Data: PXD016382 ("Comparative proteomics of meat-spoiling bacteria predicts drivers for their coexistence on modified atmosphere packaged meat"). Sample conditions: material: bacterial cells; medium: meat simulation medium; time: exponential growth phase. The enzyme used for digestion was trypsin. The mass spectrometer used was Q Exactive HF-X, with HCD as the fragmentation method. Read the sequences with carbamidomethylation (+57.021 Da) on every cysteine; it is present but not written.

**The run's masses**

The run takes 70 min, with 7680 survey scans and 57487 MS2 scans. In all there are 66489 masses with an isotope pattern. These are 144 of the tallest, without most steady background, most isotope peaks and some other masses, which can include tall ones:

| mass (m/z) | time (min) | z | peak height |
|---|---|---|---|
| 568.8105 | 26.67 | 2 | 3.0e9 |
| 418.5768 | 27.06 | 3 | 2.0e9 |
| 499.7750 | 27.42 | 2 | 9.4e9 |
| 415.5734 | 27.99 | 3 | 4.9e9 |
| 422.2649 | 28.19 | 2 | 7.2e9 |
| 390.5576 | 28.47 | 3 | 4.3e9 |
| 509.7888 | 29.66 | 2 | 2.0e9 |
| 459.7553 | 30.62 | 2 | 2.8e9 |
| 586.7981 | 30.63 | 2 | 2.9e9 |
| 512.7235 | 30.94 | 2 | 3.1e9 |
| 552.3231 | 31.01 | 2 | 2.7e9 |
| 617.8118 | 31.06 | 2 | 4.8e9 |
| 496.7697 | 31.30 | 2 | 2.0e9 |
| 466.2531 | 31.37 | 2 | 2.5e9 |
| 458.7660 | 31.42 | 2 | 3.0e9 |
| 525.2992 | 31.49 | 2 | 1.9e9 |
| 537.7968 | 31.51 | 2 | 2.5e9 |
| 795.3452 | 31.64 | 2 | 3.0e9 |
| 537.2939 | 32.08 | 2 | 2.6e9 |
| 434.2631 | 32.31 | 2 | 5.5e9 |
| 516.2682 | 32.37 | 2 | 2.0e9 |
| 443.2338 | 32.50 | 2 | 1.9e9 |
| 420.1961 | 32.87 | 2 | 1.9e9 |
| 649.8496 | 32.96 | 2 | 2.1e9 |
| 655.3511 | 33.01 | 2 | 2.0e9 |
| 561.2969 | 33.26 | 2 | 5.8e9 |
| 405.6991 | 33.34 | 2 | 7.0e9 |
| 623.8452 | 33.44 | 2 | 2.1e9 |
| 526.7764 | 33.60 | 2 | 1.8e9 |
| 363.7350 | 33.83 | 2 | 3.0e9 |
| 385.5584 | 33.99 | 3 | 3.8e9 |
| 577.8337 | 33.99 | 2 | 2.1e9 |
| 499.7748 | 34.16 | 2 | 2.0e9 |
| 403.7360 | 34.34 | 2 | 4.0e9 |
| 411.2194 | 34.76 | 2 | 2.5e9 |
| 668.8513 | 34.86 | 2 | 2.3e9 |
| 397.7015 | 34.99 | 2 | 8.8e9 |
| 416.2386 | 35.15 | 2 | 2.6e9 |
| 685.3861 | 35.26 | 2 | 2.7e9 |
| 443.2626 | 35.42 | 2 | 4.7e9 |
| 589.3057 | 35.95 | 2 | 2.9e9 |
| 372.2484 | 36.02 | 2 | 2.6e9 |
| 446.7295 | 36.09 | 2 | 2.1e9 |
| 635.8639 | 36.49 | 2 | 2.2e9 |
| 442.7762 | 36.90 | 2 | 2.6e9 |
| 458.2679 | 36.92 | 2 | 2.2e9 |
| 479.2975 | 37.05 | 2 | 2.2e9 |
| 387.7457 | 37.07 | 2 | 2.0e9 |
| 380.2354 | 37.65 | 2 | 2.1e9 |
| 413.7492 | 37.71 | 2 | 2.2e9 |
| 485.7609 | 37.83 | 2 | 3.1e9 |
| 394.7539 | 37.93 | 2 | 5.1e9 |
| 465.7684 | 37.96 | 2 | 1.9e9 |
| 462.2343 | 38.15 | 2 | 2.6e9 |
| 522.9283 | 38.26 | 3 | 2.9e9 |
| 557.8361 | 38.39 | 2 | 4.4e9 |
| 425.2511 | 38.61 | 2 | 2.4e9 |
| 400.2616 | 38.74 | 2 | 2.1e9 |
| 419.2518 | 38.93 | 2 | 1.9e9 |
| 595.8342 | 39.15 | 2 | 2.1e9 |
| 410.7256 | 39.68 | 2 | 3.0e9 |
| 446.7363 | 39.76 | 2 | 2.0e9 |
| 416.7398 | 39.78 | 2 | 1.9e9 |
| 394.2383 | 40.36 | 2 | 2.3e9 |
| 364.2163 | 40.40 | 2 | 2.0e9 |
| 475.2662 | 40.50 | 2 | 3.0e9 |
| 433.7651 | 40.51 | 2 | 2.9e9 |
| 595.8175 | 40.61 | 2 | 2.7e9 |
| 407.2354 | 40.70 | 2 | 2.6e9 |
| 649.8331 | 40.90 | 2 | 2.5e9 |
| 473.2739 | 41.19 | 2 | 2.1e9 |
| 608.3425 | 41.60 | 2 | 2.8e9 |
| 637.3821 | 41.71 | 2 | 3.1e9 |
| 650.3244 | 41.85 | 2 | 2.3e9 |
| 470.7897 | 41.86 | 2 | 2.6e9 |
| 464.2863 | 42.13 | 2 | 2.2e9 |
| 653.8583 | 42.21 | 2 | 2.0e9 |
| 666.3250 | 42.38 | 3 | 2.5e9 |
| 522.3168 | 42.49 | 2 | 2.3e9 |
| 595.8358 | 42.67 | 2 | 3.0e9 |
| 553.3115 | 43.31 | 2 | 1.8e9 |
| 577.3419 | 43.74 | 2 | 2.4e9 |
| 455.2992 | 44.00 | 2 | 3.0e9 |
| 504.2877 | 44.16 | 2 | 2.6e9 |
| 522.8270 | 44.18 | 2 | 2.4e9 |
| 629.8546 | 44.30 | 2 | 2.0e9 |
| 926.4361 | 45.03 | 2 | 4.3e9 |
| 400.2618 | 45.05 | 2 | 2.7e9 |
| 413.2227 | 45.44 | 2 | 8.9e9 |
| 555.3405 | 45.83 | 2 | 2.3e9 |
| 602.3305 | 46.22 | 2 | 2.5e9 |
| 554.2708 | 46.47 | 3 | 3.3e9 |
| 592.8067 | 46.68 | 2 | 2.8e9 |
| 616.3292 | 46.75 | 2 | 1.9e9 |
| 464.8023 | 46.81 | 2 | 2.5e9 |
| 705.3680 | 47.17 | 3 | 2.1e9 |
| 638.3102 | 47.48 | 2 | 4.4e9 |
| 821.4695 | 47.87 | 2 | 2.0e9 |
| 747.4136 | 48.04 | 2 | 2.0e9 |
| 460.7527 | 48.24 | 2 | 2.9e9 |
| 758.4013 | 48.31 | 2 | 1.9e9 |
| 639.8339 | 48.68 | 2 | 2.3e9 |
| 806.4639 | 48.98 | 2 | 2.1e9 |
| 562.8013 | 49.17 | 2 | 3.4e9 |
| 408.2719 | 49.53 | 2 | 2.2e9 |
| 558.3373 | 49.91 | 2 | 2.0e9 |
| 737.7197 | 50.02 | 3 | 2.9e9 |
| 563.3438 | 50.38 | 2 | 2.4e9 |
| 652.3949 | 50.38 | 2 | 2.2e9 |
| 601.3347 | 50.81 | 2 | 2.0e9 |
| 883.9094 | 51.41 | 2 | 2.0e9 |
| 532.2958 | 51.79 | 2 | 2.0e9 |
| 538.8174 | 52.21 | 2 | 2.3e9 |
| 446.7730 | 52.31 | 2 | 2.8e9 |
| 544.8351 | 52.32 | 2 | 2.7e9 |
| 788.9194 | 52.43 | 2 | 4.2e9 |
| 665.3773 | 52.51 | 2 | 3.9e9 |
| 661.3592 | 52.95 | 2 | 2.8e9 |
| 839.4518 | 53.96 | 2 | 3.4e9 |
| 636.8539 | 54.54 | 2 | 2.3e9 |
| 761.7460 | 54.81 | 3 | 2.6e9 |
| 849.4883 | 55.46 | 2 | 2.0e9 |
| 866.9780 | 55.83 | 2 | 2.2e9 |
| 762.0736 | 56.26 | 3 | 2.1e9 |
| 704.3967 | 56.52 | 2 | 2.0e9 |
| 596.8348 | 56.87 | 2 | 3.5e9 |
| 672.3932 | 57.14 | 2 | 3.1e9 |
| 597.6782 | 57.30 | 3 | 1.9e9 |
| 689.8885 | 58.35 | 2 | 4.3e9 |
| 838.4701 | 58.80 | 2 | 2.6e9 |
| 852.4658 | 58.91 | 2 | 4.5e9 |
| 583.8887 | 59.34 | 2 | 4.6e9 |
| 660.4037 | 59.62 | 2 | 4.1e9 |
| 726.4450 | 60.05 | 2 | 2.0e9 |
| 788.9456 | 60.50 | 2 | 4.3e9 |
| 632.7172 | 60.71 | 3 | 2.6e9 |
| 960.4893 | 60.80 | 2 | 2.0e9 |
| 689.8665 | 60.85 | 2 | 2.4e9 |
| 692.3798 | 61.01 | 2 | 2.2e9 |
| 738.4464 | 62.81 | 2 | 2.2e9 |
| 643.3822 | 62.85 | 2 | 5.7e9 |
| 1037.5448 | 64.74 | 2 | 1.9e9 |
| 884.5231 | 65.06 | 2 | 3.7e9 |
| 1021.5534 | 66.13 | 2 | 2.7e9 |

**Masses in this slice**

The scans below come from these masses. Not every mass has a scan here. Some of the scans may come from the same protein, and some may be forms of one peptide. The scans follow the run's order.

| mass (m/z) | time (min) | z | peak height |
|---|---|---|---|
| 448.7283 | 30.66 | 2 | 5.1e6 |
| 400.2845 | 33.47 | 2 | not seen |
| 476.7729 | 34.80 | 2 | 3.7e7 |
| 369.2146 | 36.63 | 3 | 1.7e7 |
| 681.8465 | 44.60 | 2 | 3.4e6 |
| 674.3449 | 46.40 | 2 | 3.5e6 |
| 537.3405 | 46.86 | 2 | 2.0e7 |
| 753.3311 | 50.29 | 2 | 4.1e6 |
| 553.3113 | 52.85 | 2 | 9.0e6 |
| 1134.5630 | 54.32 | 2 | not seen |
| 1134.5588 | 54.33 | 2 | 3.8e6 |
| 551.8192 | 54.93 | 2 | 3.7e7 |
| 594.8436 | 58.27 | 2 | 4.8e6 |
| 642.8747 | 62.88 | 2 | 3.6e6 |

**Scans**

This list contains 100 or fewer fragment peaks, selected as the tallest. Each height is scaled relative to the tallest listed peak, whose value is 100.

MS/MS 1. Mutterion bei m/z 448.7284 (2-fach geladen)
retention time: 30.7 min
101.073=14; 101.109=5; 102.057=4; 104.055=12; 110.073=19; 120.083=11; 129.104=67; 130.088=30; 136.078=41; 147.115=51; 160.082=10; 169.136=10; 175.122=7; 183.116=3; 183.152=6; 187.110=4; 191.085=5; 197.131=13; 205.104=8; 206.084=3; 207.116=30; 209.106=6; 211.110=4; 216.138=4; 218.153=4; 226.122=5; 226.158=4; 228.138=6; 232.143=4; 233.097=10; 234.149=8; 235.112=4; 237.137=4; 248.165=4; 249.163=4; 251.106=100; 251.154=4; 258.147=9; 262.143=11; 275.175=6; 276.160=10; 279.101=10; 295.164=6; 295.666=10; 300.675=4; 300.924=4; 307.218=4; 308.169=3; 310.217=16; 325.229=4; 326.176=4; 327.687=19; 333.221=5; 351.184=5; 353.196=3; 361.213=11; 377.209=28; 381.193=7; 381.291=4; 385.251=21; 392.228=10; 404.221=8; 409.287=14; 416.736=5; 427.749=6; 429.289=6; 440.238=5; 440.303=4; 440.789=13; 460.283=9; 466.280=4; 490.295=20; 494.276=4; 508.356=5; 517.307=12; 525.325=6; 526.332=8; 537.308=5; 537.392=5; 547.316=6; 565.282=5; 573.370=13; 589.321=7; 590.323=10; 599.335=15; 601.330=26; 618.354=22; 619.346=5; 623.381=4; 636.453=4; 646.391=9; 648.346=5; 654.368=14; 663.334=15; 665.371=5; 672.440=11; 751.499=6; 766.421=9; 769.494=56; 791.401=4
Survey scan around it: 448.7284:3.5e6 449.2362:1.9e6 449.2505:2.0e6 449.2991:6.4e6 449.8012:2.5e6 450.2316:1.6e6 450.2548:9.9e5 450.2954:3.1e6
Best hit: DYQITEK (98%)
From: PadR family transcriptional regulator (CNY62_04370, A0A291KEQ0)
Ions assigned:
147.12 y1
276.16 y2
377.21 y3
490.30 y4
618.35 y5
279.10 b2
129.10 y1-H2O
130.09 y1-NH3
258.15 y2-H2O
237.14 y4-NH3²⁺
601.33 y5-NH3
300.68 y5-H2O²⁺
251.11 a2
101.07 Q immonium
101.11 K immonium
102.06 E immonium
136.08 Y immonium
Probable second peptide in the scan: KPVLVVDK, charge 2, m/z 449.30; its peaks: b2 226.16, y2 262.14, b3 325.23, y3 361.21, y4 460.28, y5 573.37, b6 636.45, y6 672.44, y7 769.49

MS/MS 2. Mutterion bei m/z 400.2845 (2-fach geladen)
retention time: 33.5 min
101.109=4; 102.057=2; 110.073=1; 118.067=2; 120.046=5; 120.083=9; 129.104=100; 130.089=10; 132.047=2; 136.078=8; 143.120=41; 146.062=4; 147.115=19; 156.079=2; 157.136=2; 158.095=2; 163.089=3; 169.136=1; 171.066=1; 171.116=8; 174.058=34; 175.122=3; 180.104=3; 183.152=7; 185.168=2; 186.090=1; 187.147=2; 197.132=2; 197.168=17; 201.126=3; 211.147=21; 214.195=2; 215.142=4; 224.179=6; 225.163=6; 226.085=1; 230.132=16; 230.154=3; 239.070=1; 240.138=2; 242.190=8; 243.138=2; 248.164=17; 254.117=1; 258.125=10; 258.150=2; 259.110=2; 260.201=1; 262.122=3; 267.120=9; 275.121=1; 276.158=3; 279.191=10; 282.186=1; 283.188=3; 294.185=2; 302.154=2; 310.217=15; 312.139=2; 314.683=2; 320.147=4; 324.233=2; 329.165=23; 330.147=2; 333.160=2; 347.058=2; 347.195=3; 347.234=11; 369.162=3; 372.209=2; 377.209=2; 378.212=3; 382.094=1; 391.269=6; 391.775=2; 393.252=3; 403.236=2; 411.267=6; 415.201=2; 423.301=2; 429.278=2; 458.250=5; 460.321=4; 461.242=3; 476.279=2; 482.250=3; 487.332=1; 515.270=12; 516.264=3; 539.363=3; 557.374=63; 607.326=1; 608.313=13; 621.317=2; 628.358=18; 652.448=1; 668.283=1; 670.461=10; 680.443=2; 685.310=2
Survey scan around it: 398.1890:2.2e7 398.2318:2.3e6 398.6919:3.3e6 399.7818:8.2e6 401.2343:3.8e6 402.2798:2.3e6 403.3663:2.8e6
Best hit: KLPLVTK with an M+1 precursor (99%)
From: Coenzyme A biosynthesis bifunctional protein CoaBC (coaBC, A0A2X0R907)
Ions assigned:
147.12 y1
248.16 y2
347.23 y3
460.32 y4
557.37 y5
279.19 y5²⁺
670.46 y6
242.19 b2
652.45 b6
129.10 y1-H2O
130.09 y1-NH3
230.15 y2-H2O
539.36 y5-H2O
224.18 b2-H2O
225.16 b2-NH3
101.11 a1
214.20 a2
391.27 precursor-NH3²⁺
310.22 int. PLV
324.23 int. LPL
411.27 int. PLVT
423.30 int. LPLV

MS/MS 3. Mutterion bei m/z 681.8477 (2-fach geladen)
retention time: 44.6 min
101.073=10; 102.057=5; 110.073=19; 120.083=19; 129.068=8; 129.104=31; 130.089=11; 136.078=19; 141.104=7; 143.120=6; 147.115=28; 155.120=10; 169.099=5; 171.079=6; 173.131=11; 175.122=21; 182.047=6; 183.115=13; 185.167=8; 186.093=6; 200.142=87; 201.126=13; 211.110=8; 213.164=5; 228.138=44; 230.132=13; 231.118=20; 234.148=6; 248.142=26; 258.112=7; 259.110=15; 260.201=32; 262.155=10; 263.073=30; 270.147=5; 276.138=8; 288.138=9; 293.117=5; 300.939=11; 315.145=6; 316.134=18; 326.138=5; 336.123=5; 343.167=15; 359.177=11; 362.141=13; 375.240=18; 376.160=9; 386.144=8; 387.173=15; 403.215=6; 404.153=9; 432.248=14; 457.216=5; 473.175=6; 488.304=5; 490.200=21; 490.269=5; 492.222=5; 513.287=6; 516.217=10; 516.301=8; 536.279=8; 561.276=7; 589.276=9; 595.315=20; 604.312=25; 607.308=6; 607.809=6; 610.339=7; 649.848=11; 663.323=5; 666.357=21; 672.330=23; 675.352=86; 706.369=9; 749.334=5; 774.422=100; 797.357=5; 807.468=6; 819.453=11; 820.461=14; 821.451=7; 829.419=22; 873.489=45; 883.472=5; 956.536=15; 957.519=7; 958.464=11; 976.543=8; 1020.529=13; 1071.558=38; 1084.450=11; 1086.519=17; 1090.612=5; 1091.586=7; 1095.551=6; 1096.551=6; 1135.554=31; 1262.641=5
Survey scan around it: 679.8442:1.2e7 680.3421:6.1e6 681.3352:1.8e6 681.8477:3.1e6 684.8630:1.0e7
Best hit: NLDM(ox)VVANDISR (99%)
From: Coenzyme A biosynthesis bifunctional protein CoaBC (coaBC, A0A2X0R907)
Ions assigned:
175.12 y1
262.16 y2
375.24 y3
490.27 y4
604.31 y5
675.35 y6
774.42 y7
873.49 y8
1020.53 y9
1135.55 y10
228.14 b2
343.17 b3
490.20 b4
589.28 b5
956.54 y9-CH4SO
1071.56 y10-CH4SO
211.11 b2-NH3
326.14 b3-NH3
473.18 b4-NH3
200.14 a2
561.28 a5
649.85 precursor-CH4SO²⁺
362.14 int. DM(ox)V
376.16 int. LDM(ox)

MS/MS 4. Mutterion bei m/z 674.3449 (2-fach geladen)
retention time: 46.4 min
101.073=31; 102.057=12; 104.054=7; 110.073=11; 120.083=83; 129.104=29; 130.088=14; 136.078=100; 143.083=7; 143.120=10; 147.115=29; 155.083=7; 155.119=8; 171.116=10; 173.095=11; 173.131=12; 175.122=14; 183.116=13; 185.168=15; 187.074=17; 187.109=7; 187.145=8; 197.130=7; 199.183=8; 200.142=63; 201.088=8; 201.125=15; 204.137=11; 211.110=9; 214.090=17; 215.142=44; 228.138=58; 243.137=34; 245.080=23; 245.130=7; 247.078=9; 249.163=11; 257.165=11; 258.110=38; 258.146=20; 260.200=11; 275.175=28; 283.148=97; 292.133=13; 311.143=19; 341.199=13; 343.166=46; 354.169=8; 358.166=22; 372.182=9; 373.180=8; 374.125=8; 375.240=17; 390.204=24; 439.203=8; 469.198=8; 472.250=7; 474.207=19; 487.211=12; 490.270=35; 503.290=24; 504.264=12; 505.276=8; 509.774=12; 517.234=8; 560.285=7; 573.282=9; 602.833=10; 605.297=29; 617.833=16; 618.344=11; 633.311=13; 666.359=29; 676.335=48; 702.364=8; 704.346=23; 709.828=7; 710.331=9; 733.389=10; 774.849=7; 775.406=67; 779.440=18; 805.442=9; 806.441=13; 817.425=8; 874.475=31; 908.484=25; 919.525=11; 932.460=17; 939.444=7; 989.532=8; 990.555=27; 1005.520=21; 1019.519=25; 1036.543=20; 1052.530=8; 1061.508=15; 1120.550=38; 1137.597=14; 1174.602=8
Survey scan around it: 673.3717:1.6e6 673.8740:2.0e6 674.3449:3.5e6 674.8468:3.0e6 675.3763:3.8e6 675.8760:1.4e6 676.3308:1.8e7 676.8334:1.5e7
Against scan 3, this peptide measures about 15.01 Da lighter. Shared peaks include scan 3's b2, b3, y1, y3 and y4. Moved by the same mass: that scan's y9 to 1005.52, y10 to 1120.55.
Best hit: NLDMVVAN(deam)DISR (99%)
From: Coenzyme A biosynthesis bifunctional protein CoaBC (coaBC, A0A2X0R907)
Ions assigned:
175.12 y1
375.24 y3
490.27 y4
605.30 y5
676.34 y6
775.41 y7
874.48 y8
1005.52 y9
1120.55 y10
228.14 b2
343.17 b3
474.21 b4
573.28 b5
245.13 y2-NH3
211.11 b2-NH3
200.14 a2
104.05 M immonium

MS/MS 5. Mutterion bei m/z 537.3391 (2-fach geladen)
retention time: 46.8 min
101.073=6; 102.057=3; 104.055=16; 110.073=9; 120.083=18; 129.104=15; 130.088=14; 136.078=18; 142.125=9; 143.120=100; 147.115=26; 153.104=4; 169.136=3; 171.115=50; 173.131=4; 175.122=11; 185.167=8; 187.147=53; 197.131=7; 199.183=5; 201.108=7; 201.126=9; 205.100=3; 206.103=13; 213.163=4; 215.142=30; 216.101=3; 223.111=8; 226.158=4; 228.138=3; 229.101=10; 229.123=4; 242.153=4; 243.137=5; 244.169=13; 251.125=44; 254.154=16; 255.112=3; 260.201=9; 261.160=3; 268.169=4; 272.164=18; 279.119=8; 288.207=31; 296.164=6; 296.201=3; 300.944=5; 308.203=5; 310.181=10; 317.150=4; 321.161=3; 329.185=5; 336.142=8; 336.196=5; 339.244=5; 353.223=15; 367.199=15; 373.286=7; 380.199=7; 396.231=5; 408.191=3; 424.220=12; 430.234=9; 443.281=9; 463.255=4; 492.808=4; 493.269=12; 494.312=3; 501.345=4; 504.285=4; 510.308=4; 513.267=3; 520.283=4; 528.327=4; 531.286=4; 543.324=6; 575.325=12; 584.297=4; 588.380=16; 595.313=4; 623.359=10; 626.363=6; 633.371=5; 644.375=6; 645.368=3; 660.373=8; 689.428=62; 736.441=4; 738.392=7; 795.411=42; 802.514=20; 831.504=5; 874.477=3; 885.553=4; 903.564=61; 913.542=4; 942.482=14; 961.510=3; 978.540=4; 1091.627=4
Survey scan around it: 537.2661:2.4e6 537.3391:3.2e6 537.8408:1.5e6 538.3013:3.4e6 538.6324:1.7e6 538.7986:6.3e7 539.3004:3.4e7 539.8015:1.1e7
Best hit: AVTLTSQLIK (99%)
From: Coenzyme A biosynthesis bifunctional protein CoaBC (coaBC, A0A2X0R907)
Ions assigned:
147.12 y1
260.20 y2
373.29 y3
501.35 y4
588.38 y5
689.43 y6
802.51 y7
903.56 y8
171.12 b2
272.16 b3
129.10 y1-H2O
130.09 y1-NH3
885.55 y8-H2O
443.28 y8-H2O²⁺
153.10 b2-H2O
254.15 b3-H2O
143.12 a2
244.17 a3
317.15 int. TSQ
329.19 int. SQL
430.23 int. LTSQ
101.07 Q immonium

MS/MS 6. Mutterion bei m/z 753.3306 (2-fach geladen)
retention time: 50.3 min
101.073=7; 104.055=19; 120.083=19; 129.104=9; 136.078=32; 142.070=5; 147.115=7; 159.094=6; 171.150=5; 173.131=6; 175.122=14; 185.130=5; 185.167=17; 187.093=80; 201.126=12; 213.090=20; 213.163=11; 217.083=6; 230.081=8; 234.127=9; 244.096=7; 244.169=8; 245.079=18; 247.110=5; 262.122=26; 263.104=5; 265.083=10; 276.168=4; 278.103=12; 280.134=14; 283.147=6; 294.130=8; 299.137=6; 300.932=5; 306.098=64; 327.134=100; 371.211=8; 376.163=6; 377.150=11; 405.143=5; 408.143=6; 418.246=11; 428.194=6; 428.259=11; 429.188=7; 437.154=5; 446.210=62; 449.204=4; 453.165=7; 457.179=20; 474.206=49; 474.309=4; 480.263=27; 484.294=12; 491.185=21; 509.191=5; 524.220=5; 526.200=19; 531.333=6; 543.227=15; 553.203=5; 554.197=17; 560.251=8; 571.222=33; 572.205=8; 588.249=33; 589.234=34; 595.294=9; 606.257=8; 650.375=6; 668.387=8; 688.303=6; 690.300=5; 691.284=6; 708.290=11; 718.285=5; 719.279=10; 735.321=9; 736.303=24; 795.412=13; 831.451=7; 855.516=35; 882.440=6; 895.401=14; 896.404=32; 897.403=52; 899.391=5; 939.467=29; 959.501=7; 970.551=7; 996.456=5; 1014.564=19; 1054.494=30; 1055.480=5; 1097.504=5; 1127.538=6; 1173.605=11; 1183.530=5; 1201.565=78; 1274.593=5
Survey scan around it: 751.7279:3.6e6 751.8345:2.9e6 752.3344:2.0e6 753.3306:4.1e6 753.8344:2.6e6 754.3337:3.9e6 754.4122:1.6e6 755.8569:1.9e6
Best hit: unassigned

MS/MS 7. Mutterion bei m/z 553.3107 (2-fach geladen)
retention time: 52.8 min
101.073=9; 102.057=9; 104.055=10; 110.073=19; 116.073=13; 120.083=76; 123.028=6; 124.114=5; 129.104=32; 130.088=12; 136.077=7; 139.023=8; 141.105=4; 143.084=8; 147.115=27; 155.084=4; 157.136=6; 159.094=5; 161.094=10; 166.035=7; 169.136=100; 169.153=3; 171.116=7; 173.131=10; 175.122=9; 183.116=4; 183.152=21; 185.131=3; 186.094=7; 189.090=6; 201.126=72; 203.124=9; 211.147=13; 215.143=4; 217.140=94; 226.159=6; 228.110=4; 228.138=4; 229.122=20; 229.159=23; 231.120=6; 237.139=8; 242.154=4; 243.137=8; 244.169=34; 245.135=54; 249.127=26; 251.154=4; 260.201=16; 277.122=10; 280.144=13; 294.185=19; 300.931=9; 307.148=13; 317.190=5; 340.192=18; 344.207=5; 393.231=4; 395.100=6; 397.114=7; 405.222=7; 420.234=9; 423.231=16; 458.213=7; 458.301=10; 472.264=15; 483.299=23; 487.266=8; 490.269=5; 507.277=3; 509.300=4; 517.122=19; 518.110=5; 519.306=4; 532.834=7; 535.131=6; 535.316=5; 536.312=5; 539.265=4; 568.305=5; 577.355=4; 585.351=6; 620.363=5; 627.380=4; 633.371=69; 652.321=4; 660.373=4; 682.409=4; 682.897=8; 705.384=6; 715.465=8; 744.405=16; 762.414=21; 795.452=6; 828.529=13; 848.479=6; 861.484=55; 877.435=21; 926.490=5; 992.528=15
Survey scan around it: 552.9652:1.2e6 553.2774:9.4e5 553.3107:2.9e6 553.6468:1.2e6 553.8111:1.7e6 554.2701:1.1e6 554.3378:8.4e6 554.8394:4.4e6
Best hit: LMVEPIEFK (99%)
From: PadR family transcriptional regulator (CNY62_04370, A0A291KEQ0)
Ions assigned:
147.12 y1
294.19 y2
423.23 y3
536.31 y4
633.37 y5
317.19 y5²⁺
762.41 y6
861.48 y7
992.53 y8
245.14 b2
344.21 b3
129.10 y1-H2O
130.09 y1-NH3
405.22 y3-H2O
744.41 y6-H2O
217.14 a2
340.19 int. EPI
487.27 int. PIEF
102.06 E immonium
104.06 M immonium
120.08 F immonium

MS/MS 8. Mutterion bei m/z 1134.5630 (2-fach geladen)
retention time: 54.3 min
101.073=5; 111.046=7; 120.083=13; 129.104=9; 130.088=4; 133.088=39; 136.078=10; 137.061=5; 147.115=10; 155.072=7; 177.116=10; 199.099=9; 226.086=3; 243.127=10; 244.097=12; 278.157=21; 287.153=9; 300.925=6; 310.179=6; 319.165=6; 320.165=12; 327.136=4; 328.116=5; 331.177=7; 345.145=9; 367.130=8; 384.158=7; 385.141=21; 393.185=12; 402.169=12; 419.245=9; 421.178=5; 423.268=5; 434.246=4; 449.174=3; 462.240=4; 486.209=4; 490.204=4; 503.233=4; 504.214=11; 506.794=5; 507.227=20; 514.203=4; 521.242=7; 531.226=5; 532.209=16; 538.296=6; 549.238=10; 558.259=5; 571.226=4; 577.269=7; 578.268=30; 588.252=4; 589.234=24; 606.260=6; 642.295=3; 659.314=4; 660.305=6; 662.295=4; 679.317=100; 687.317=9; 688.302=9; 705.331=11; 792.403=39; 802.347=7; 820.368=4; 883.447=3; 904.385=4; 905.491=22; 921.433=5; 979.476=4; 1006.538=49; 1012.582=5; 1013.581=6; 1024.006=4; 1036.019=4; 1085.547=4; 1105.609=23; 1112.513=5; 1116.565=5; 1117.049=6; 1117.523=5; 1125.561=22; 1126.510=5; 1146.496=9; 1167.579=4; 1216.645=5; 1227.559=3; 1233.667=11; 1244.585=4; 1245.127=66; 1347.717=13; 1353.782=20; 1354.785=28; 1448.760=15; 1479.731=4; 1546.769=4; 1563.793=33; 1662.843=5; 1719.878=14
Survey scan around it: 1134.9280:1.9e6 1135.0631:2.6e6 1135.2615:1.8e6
Best hit: QDTGFGVDTNQVTLITANDMK (99%)
From: Coenzyme A biosynthesis bifunctional protein CoaBC (coaBC, A0A2X0R907)
Ions assigned:
147.12 y1
278.16 y2
393.19 y3
507.23 y4
578.27 y5
679.32 y6
792.40 y7
905.49 y8
1006.54 y9
1105.61 y10
1233.67 y11
1347.72 y12
1448.76 y13
1563.79 y14
1719.88 y16
244.10 b2
345.15 b3
402.17 b4
549.24 b5
606.26 b6
705.33 b7
129.10 y1-H2O
130.09 y1-NH3
490.20 y4-NH3
662.30 y6-NH3
1216.65 y11-NH3
1546.77 y14-NH3
226.09 b2-H2O
327.14 b3-H2O
328.12 b3-NH3
384.16 b4-H2O
385.14 b4-NH3
531.23 b5-H2O
532.21 b5-NH3
588.25 b6-H2O
589.23 b6-NH3
687.32 b7-H2O
688.30 b7-NH3
802.35 b8-H2O
904.39 b9-NH3
1146.50 b11-NH3
101.07 a1
521.24 a5
1125.56 precursor-H2O²⁺
421.18 int. DTGF
120.08 F immonium

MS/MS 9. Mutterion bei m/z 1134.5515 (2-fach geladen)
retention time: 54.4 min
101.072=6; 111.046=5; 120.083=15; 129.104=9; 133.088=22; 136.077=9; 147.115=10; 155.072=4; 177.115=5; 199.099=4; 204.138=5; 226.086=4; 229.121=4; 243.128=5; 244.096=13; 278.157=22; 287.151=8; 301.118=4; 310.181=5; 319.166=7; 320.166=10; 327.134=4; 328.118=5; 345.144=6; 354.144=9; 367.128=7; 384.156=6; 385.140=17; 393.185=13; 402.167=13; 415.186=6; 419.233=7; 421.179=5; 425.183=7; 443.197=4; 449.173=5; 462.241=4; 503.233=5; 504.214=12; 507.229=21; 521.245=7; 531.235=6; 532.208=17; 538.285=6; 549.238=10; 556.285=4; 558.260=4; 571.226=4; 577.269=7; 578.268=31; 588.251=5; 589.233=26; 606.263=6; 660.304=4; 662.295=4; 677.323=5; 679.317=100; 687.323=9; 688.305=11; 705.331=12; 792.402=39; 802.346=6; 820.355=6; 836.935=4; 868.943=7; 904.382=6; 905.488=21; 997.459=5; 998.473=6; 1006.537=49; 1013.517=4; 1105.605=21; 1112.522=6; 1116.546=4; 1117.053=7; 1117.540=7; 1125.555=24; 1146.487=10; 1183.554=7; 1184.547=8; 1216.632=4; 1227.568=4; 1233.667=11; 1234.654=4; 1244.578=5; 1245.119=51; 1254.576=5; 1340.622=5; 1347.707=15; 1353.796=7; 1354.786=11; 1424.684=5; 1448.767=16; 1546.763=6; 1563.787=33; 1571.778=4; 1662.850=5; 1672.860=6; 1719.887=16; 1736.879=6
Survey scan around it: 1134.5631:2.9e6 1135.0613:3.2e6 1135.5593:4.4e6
The same precursor as scan 8 and at about the same time. Shared peaks include scan 8's y8, y9, y10, y11, y12, y13, y14 and y16.
Best hit: QDTGFGVDTNQVTLITANDMK (90%)
From: Coenzyme A biosynthesis bifunctional protein CoaBC (coaBC, A0A2X0R907)
Ions assigned:
147.12 y1
278.16 y2
393.19 y3
507.23 y4
578.27 y5
679.32 y6
792.40 y7
905.49 y8
1006.54 y9
1105.61 y10
1233.67 y11
1347.71 y12
1448.77 y13
1563.79 y14
1662.85 y15
1719.89 y16
244.10 b2
345.14 b3
402.17 b4
549.24 b5
606.26 b6
705.33 b7
820.36 b8
129.10 y1-H2O
662.30 y6-NH3
1216.63 y11-NH3
1546.76 y14-NH3
226.09 b2-H2O
327.13 b3-H2O
328.12 b3-NH3
384.16 b4-H2O
385.14 b4-NH3
532.21 b5-NH3
588.25 b6-H2O
589.23 b6-NH3
687.32 b7-H2O
688.31 b7-NH3
802.35 b8-H2O
904.38 b9-NH3
1146.49 b11-NH3
1244.58 b12-H2O
1571.78 b15-H2O
101.07 a1
521.25 a5
1125.56 precursor-H2O²⁺
301.12 int. AND
421.18 int. DTGF
120.08 F immonium

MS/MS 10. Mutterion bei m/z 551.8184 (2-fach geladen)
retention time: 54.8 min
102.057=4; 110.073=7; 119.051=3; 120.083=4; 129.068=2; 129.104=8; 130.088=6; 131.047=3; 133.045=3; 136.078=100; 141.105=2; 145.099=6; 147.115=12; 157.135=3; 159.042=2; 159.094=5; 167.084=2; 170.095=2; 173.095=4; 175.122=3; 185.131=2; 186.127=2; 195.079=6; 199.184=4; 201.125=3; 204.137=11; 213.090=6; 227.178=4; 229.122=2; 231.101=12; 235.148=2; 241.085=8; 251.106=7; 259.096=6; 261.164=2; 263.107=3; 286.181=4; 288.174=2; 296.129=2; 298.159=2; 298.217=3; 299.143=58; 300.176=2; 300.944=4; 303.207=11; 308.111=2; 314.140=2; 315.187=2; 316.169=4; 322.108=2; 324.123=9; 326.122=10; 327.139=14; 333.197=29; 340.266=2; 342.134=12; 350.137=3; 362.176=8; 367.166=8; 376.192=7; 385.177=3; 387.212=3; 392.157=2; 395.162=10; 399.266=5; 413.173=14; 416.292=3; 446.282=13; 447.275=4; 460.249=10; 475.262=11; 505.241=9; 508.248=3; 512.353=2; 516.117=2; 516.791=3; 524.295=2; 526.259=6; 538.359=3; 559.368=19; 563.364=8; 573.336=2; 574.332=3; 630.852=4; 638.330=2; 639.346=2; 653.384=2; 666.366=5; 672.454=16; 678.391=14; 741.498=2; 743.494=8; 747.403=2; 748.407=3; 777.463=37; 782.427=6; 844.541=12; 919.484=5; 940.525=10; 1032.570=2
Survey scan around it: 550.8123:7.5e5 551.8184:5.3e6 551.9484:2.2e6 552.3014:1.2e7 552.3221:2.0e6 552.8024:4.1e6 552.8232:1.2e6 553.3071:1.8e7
Best hit: EETALLIWK (99%)
From: Coenzyme A biosynthesis bifunctional protein CoaBC (coaBC, A0A2X0R907)
Ions assigned:
147.12 y1
333.20 y2
446.28 y3
559.37 y4
672.45 y5
743.49 y6
844.54 y7
259.10 b2
129.10 y1-H2O
130.09 y1-NH3
315.19 y2-H2O
316.17 y2-NH3
241.09 b2-H2O
342.13 b3-H2O
413.17 b4-H2O
526.26 b5-H2O
639.35 b6-H2O
102.06 a1
231.10 a2
286.18 int. TAL
298.22 int. ALL
340.27 int. LLI
399.27 int. TALL
159.09 W immonium
Probable second peptide in the scan: YYVDFLVGK, charge 2, m/z 552.30; its peaks: y2 204.14, y3 303.21, b2 327.14, y4 416.29, y5 563.36, y6 678.39, y7 777.46, y8 940.53

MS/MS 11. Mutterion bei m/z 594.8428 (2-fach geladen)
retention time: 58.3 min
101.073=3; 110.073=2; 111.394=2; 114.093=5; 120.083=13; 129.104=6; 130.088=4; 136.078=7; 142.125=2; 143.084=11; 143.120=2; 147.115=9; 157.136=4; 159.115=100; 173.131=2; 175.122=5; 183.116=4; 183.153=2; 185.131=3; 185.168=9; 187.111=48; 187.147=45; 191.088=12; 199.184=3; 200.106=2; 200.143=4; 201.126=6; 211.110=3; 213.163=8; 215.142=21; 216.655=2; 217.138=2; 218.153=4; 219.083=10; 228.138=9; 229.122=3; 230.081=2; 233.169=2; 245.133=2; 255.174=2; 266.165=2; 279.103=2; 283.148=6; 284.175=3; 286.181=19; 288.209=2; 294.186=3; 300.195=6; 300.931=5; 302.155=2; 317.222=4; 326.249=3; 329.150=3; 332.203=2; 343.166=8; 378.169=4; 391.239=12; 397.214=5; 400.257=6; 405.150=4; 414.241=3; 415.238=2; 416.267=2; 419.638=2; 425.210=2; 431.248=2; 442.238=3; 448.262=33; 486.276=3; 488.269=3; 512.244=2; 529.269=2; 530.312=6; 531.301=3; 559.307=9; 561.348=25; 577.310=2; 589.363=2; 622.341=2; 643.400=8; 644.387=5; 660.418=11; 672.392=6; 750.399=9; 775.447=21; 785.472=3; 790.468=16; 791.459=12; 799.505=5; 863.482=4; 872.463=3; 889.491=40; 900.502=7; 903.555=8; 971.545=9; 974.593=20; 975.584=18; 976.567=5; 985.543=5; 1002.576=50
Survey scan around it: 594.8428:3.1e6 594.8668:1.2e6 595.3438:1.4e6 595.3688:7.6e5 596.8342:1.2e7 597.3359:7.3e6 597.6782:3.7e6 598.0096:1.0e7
Best hit: SVLNDVLGPFK (99%)
From: PadR family transcriptional regulator (CNY62_04370, A0A291KEQ0)
Ions assigned:
147.12 y1
294.19 y2
391.24 y3
448.26 y4
561.35 y5
660.42 y6
775.45 y7
889.49 y8
1002.58 y9
187.11 b2
300.20 b3
414.24 b4
529.27 b5
129.10 y1-H2O
130.09 y1-NH3
872.46 y8-NH3
985.54 y9-NH3
397.21 b4-NH3
512.24 b5-NH3
159.12 a2
185.17 int. VL-CO
200.14 int. LN-CO
213.16 int. VL
217.14 int. PF-CO
228.14 int. LN
230.08 int. ND
245.13 int. PF
302.16 int. GPF
329.15 int. NDV
343.17 int. LND
415.24 int. LGPF
442.24 int. VLND
120.08 F immonium
Probable second peptide in the scan: TIALFINQIR, charge 2, m/z 594.87; its peaks: y1 175.12, b2 215.14, b3 286.18, y2 288.21, y3 416.27, y4 530.31, y5 643.40, y6 790.47, y7 903.56, y8 974.59

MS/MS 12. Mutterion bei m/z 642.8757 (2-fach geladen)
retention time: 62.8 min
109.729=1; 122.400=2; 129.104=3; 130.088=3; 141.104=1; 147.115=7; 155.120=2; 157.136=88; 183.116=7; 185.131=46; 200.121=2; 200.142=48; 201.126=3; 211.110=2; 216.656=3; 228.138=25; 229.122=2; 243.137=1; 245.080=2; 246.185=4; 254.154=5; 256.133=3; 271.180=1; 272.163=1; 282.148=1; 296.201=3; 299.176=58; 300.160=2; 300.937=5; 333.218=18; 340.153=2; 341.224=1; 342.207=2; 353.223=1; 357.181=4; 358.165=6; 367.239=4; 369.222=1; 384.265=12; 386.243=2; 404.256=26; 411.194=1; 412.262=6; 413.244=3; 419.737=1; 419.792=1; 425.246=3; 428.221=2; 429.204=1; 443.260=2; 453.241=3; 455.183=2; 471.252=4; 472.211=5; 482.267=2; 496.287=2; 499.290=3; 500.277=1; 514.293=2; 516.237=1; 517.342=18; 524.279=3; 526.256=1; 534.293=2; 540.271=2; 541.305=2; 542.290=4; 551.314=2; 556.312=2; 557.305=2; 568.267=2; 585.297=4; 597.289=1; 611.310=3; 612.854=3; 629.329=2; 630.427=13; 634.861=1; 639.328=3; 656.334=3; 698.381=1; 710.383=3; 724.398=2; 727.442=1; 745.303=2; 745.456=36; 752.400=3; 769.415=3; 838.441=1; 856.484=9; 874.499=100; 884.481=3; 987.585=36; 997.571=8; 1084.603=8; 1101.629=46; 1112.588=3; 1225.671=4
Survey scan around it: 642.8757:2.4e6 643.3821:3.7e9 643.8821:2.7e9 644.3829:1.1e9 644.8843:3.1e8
Best hit: EVAQ(deam)RIAQAIGK (50%)
From: protein-N(pi)-phosphohistidine--sucrose phosphotransferase (treP, A0A2X0RZK0), if the peptide is right
Ions assigned:
147.12 y1
229.12 b2
300.16 b3
429.20 b4
585.30 b5
698.38 b6
769.42 b7
541.31 b10²⁺
129.10 y1-H2O
130.09 y1-NH3
499.29 y5-NH3
342.21 y7-NH3²⁺
211.11 b2-H2O
282.15 b3-H2O
411.19 b4-H2O
568.27 b5-NH3
752.40 b7-NH3
201.13 a2
272.16 a3
557.31 a5

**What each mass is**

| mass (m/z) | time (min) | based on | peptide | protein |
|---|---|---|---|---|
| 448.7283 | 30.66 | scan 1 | DYQITEK | PadR family transcriptional regulator (A0A291KEQ0) |
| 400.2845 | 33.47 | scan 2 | KLPLVTK with an M+1 precursor | coaBC |
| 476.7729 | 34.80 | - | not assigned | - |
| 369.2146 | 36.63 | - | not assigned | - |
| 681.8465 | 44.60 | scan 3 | NLDM(ox)VVANDISR | coaBC |
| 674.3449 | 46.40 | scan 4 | NLDMVVAN(deam)DISR | coaBC |
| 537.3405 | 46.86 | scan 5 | AVTLTSQLIK | coaBC |
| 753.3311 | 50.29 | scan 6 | not assigned | - |
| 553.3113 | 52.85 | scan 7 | LMVEPIEFK | PadR family transcriptional regulator (A0A291KEQ0) |
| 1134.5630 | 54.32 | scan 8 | QDTGFGVDTNQVTLITANDMK | coaBC |
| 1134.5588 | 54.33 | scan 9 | QDTGFGVDTNQVTLITANDMK | coaBC |
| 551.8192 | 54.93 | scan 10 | EETALLIWK | coaBC |
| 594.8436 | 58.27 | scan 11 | SVLNDVLGPFK | PadR family transcriptional regulator (A0A291KEQ0) |
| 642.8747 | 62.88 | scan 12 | EVAQ(deam)RIAQAIGK (only a guess) | treP, if the peptide is right |

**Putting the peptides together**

- Scans 1, 7 and 11: 3 peptides of PadR family transcriptional regulator (CNY62_04370, A0A291KEQ0). These scans cover residues 28-38, 72-78 and 86-94 of its 171 residues.
- Scans 2, 3, 4, 5, 8, 9 and 10: 5 peptides of Coenzyme A biosynthesis bifunctional protein CoaBC (coaBC, A0A2X0R907). These scans cover residues 19-28 and 342-390 of its 401 residues.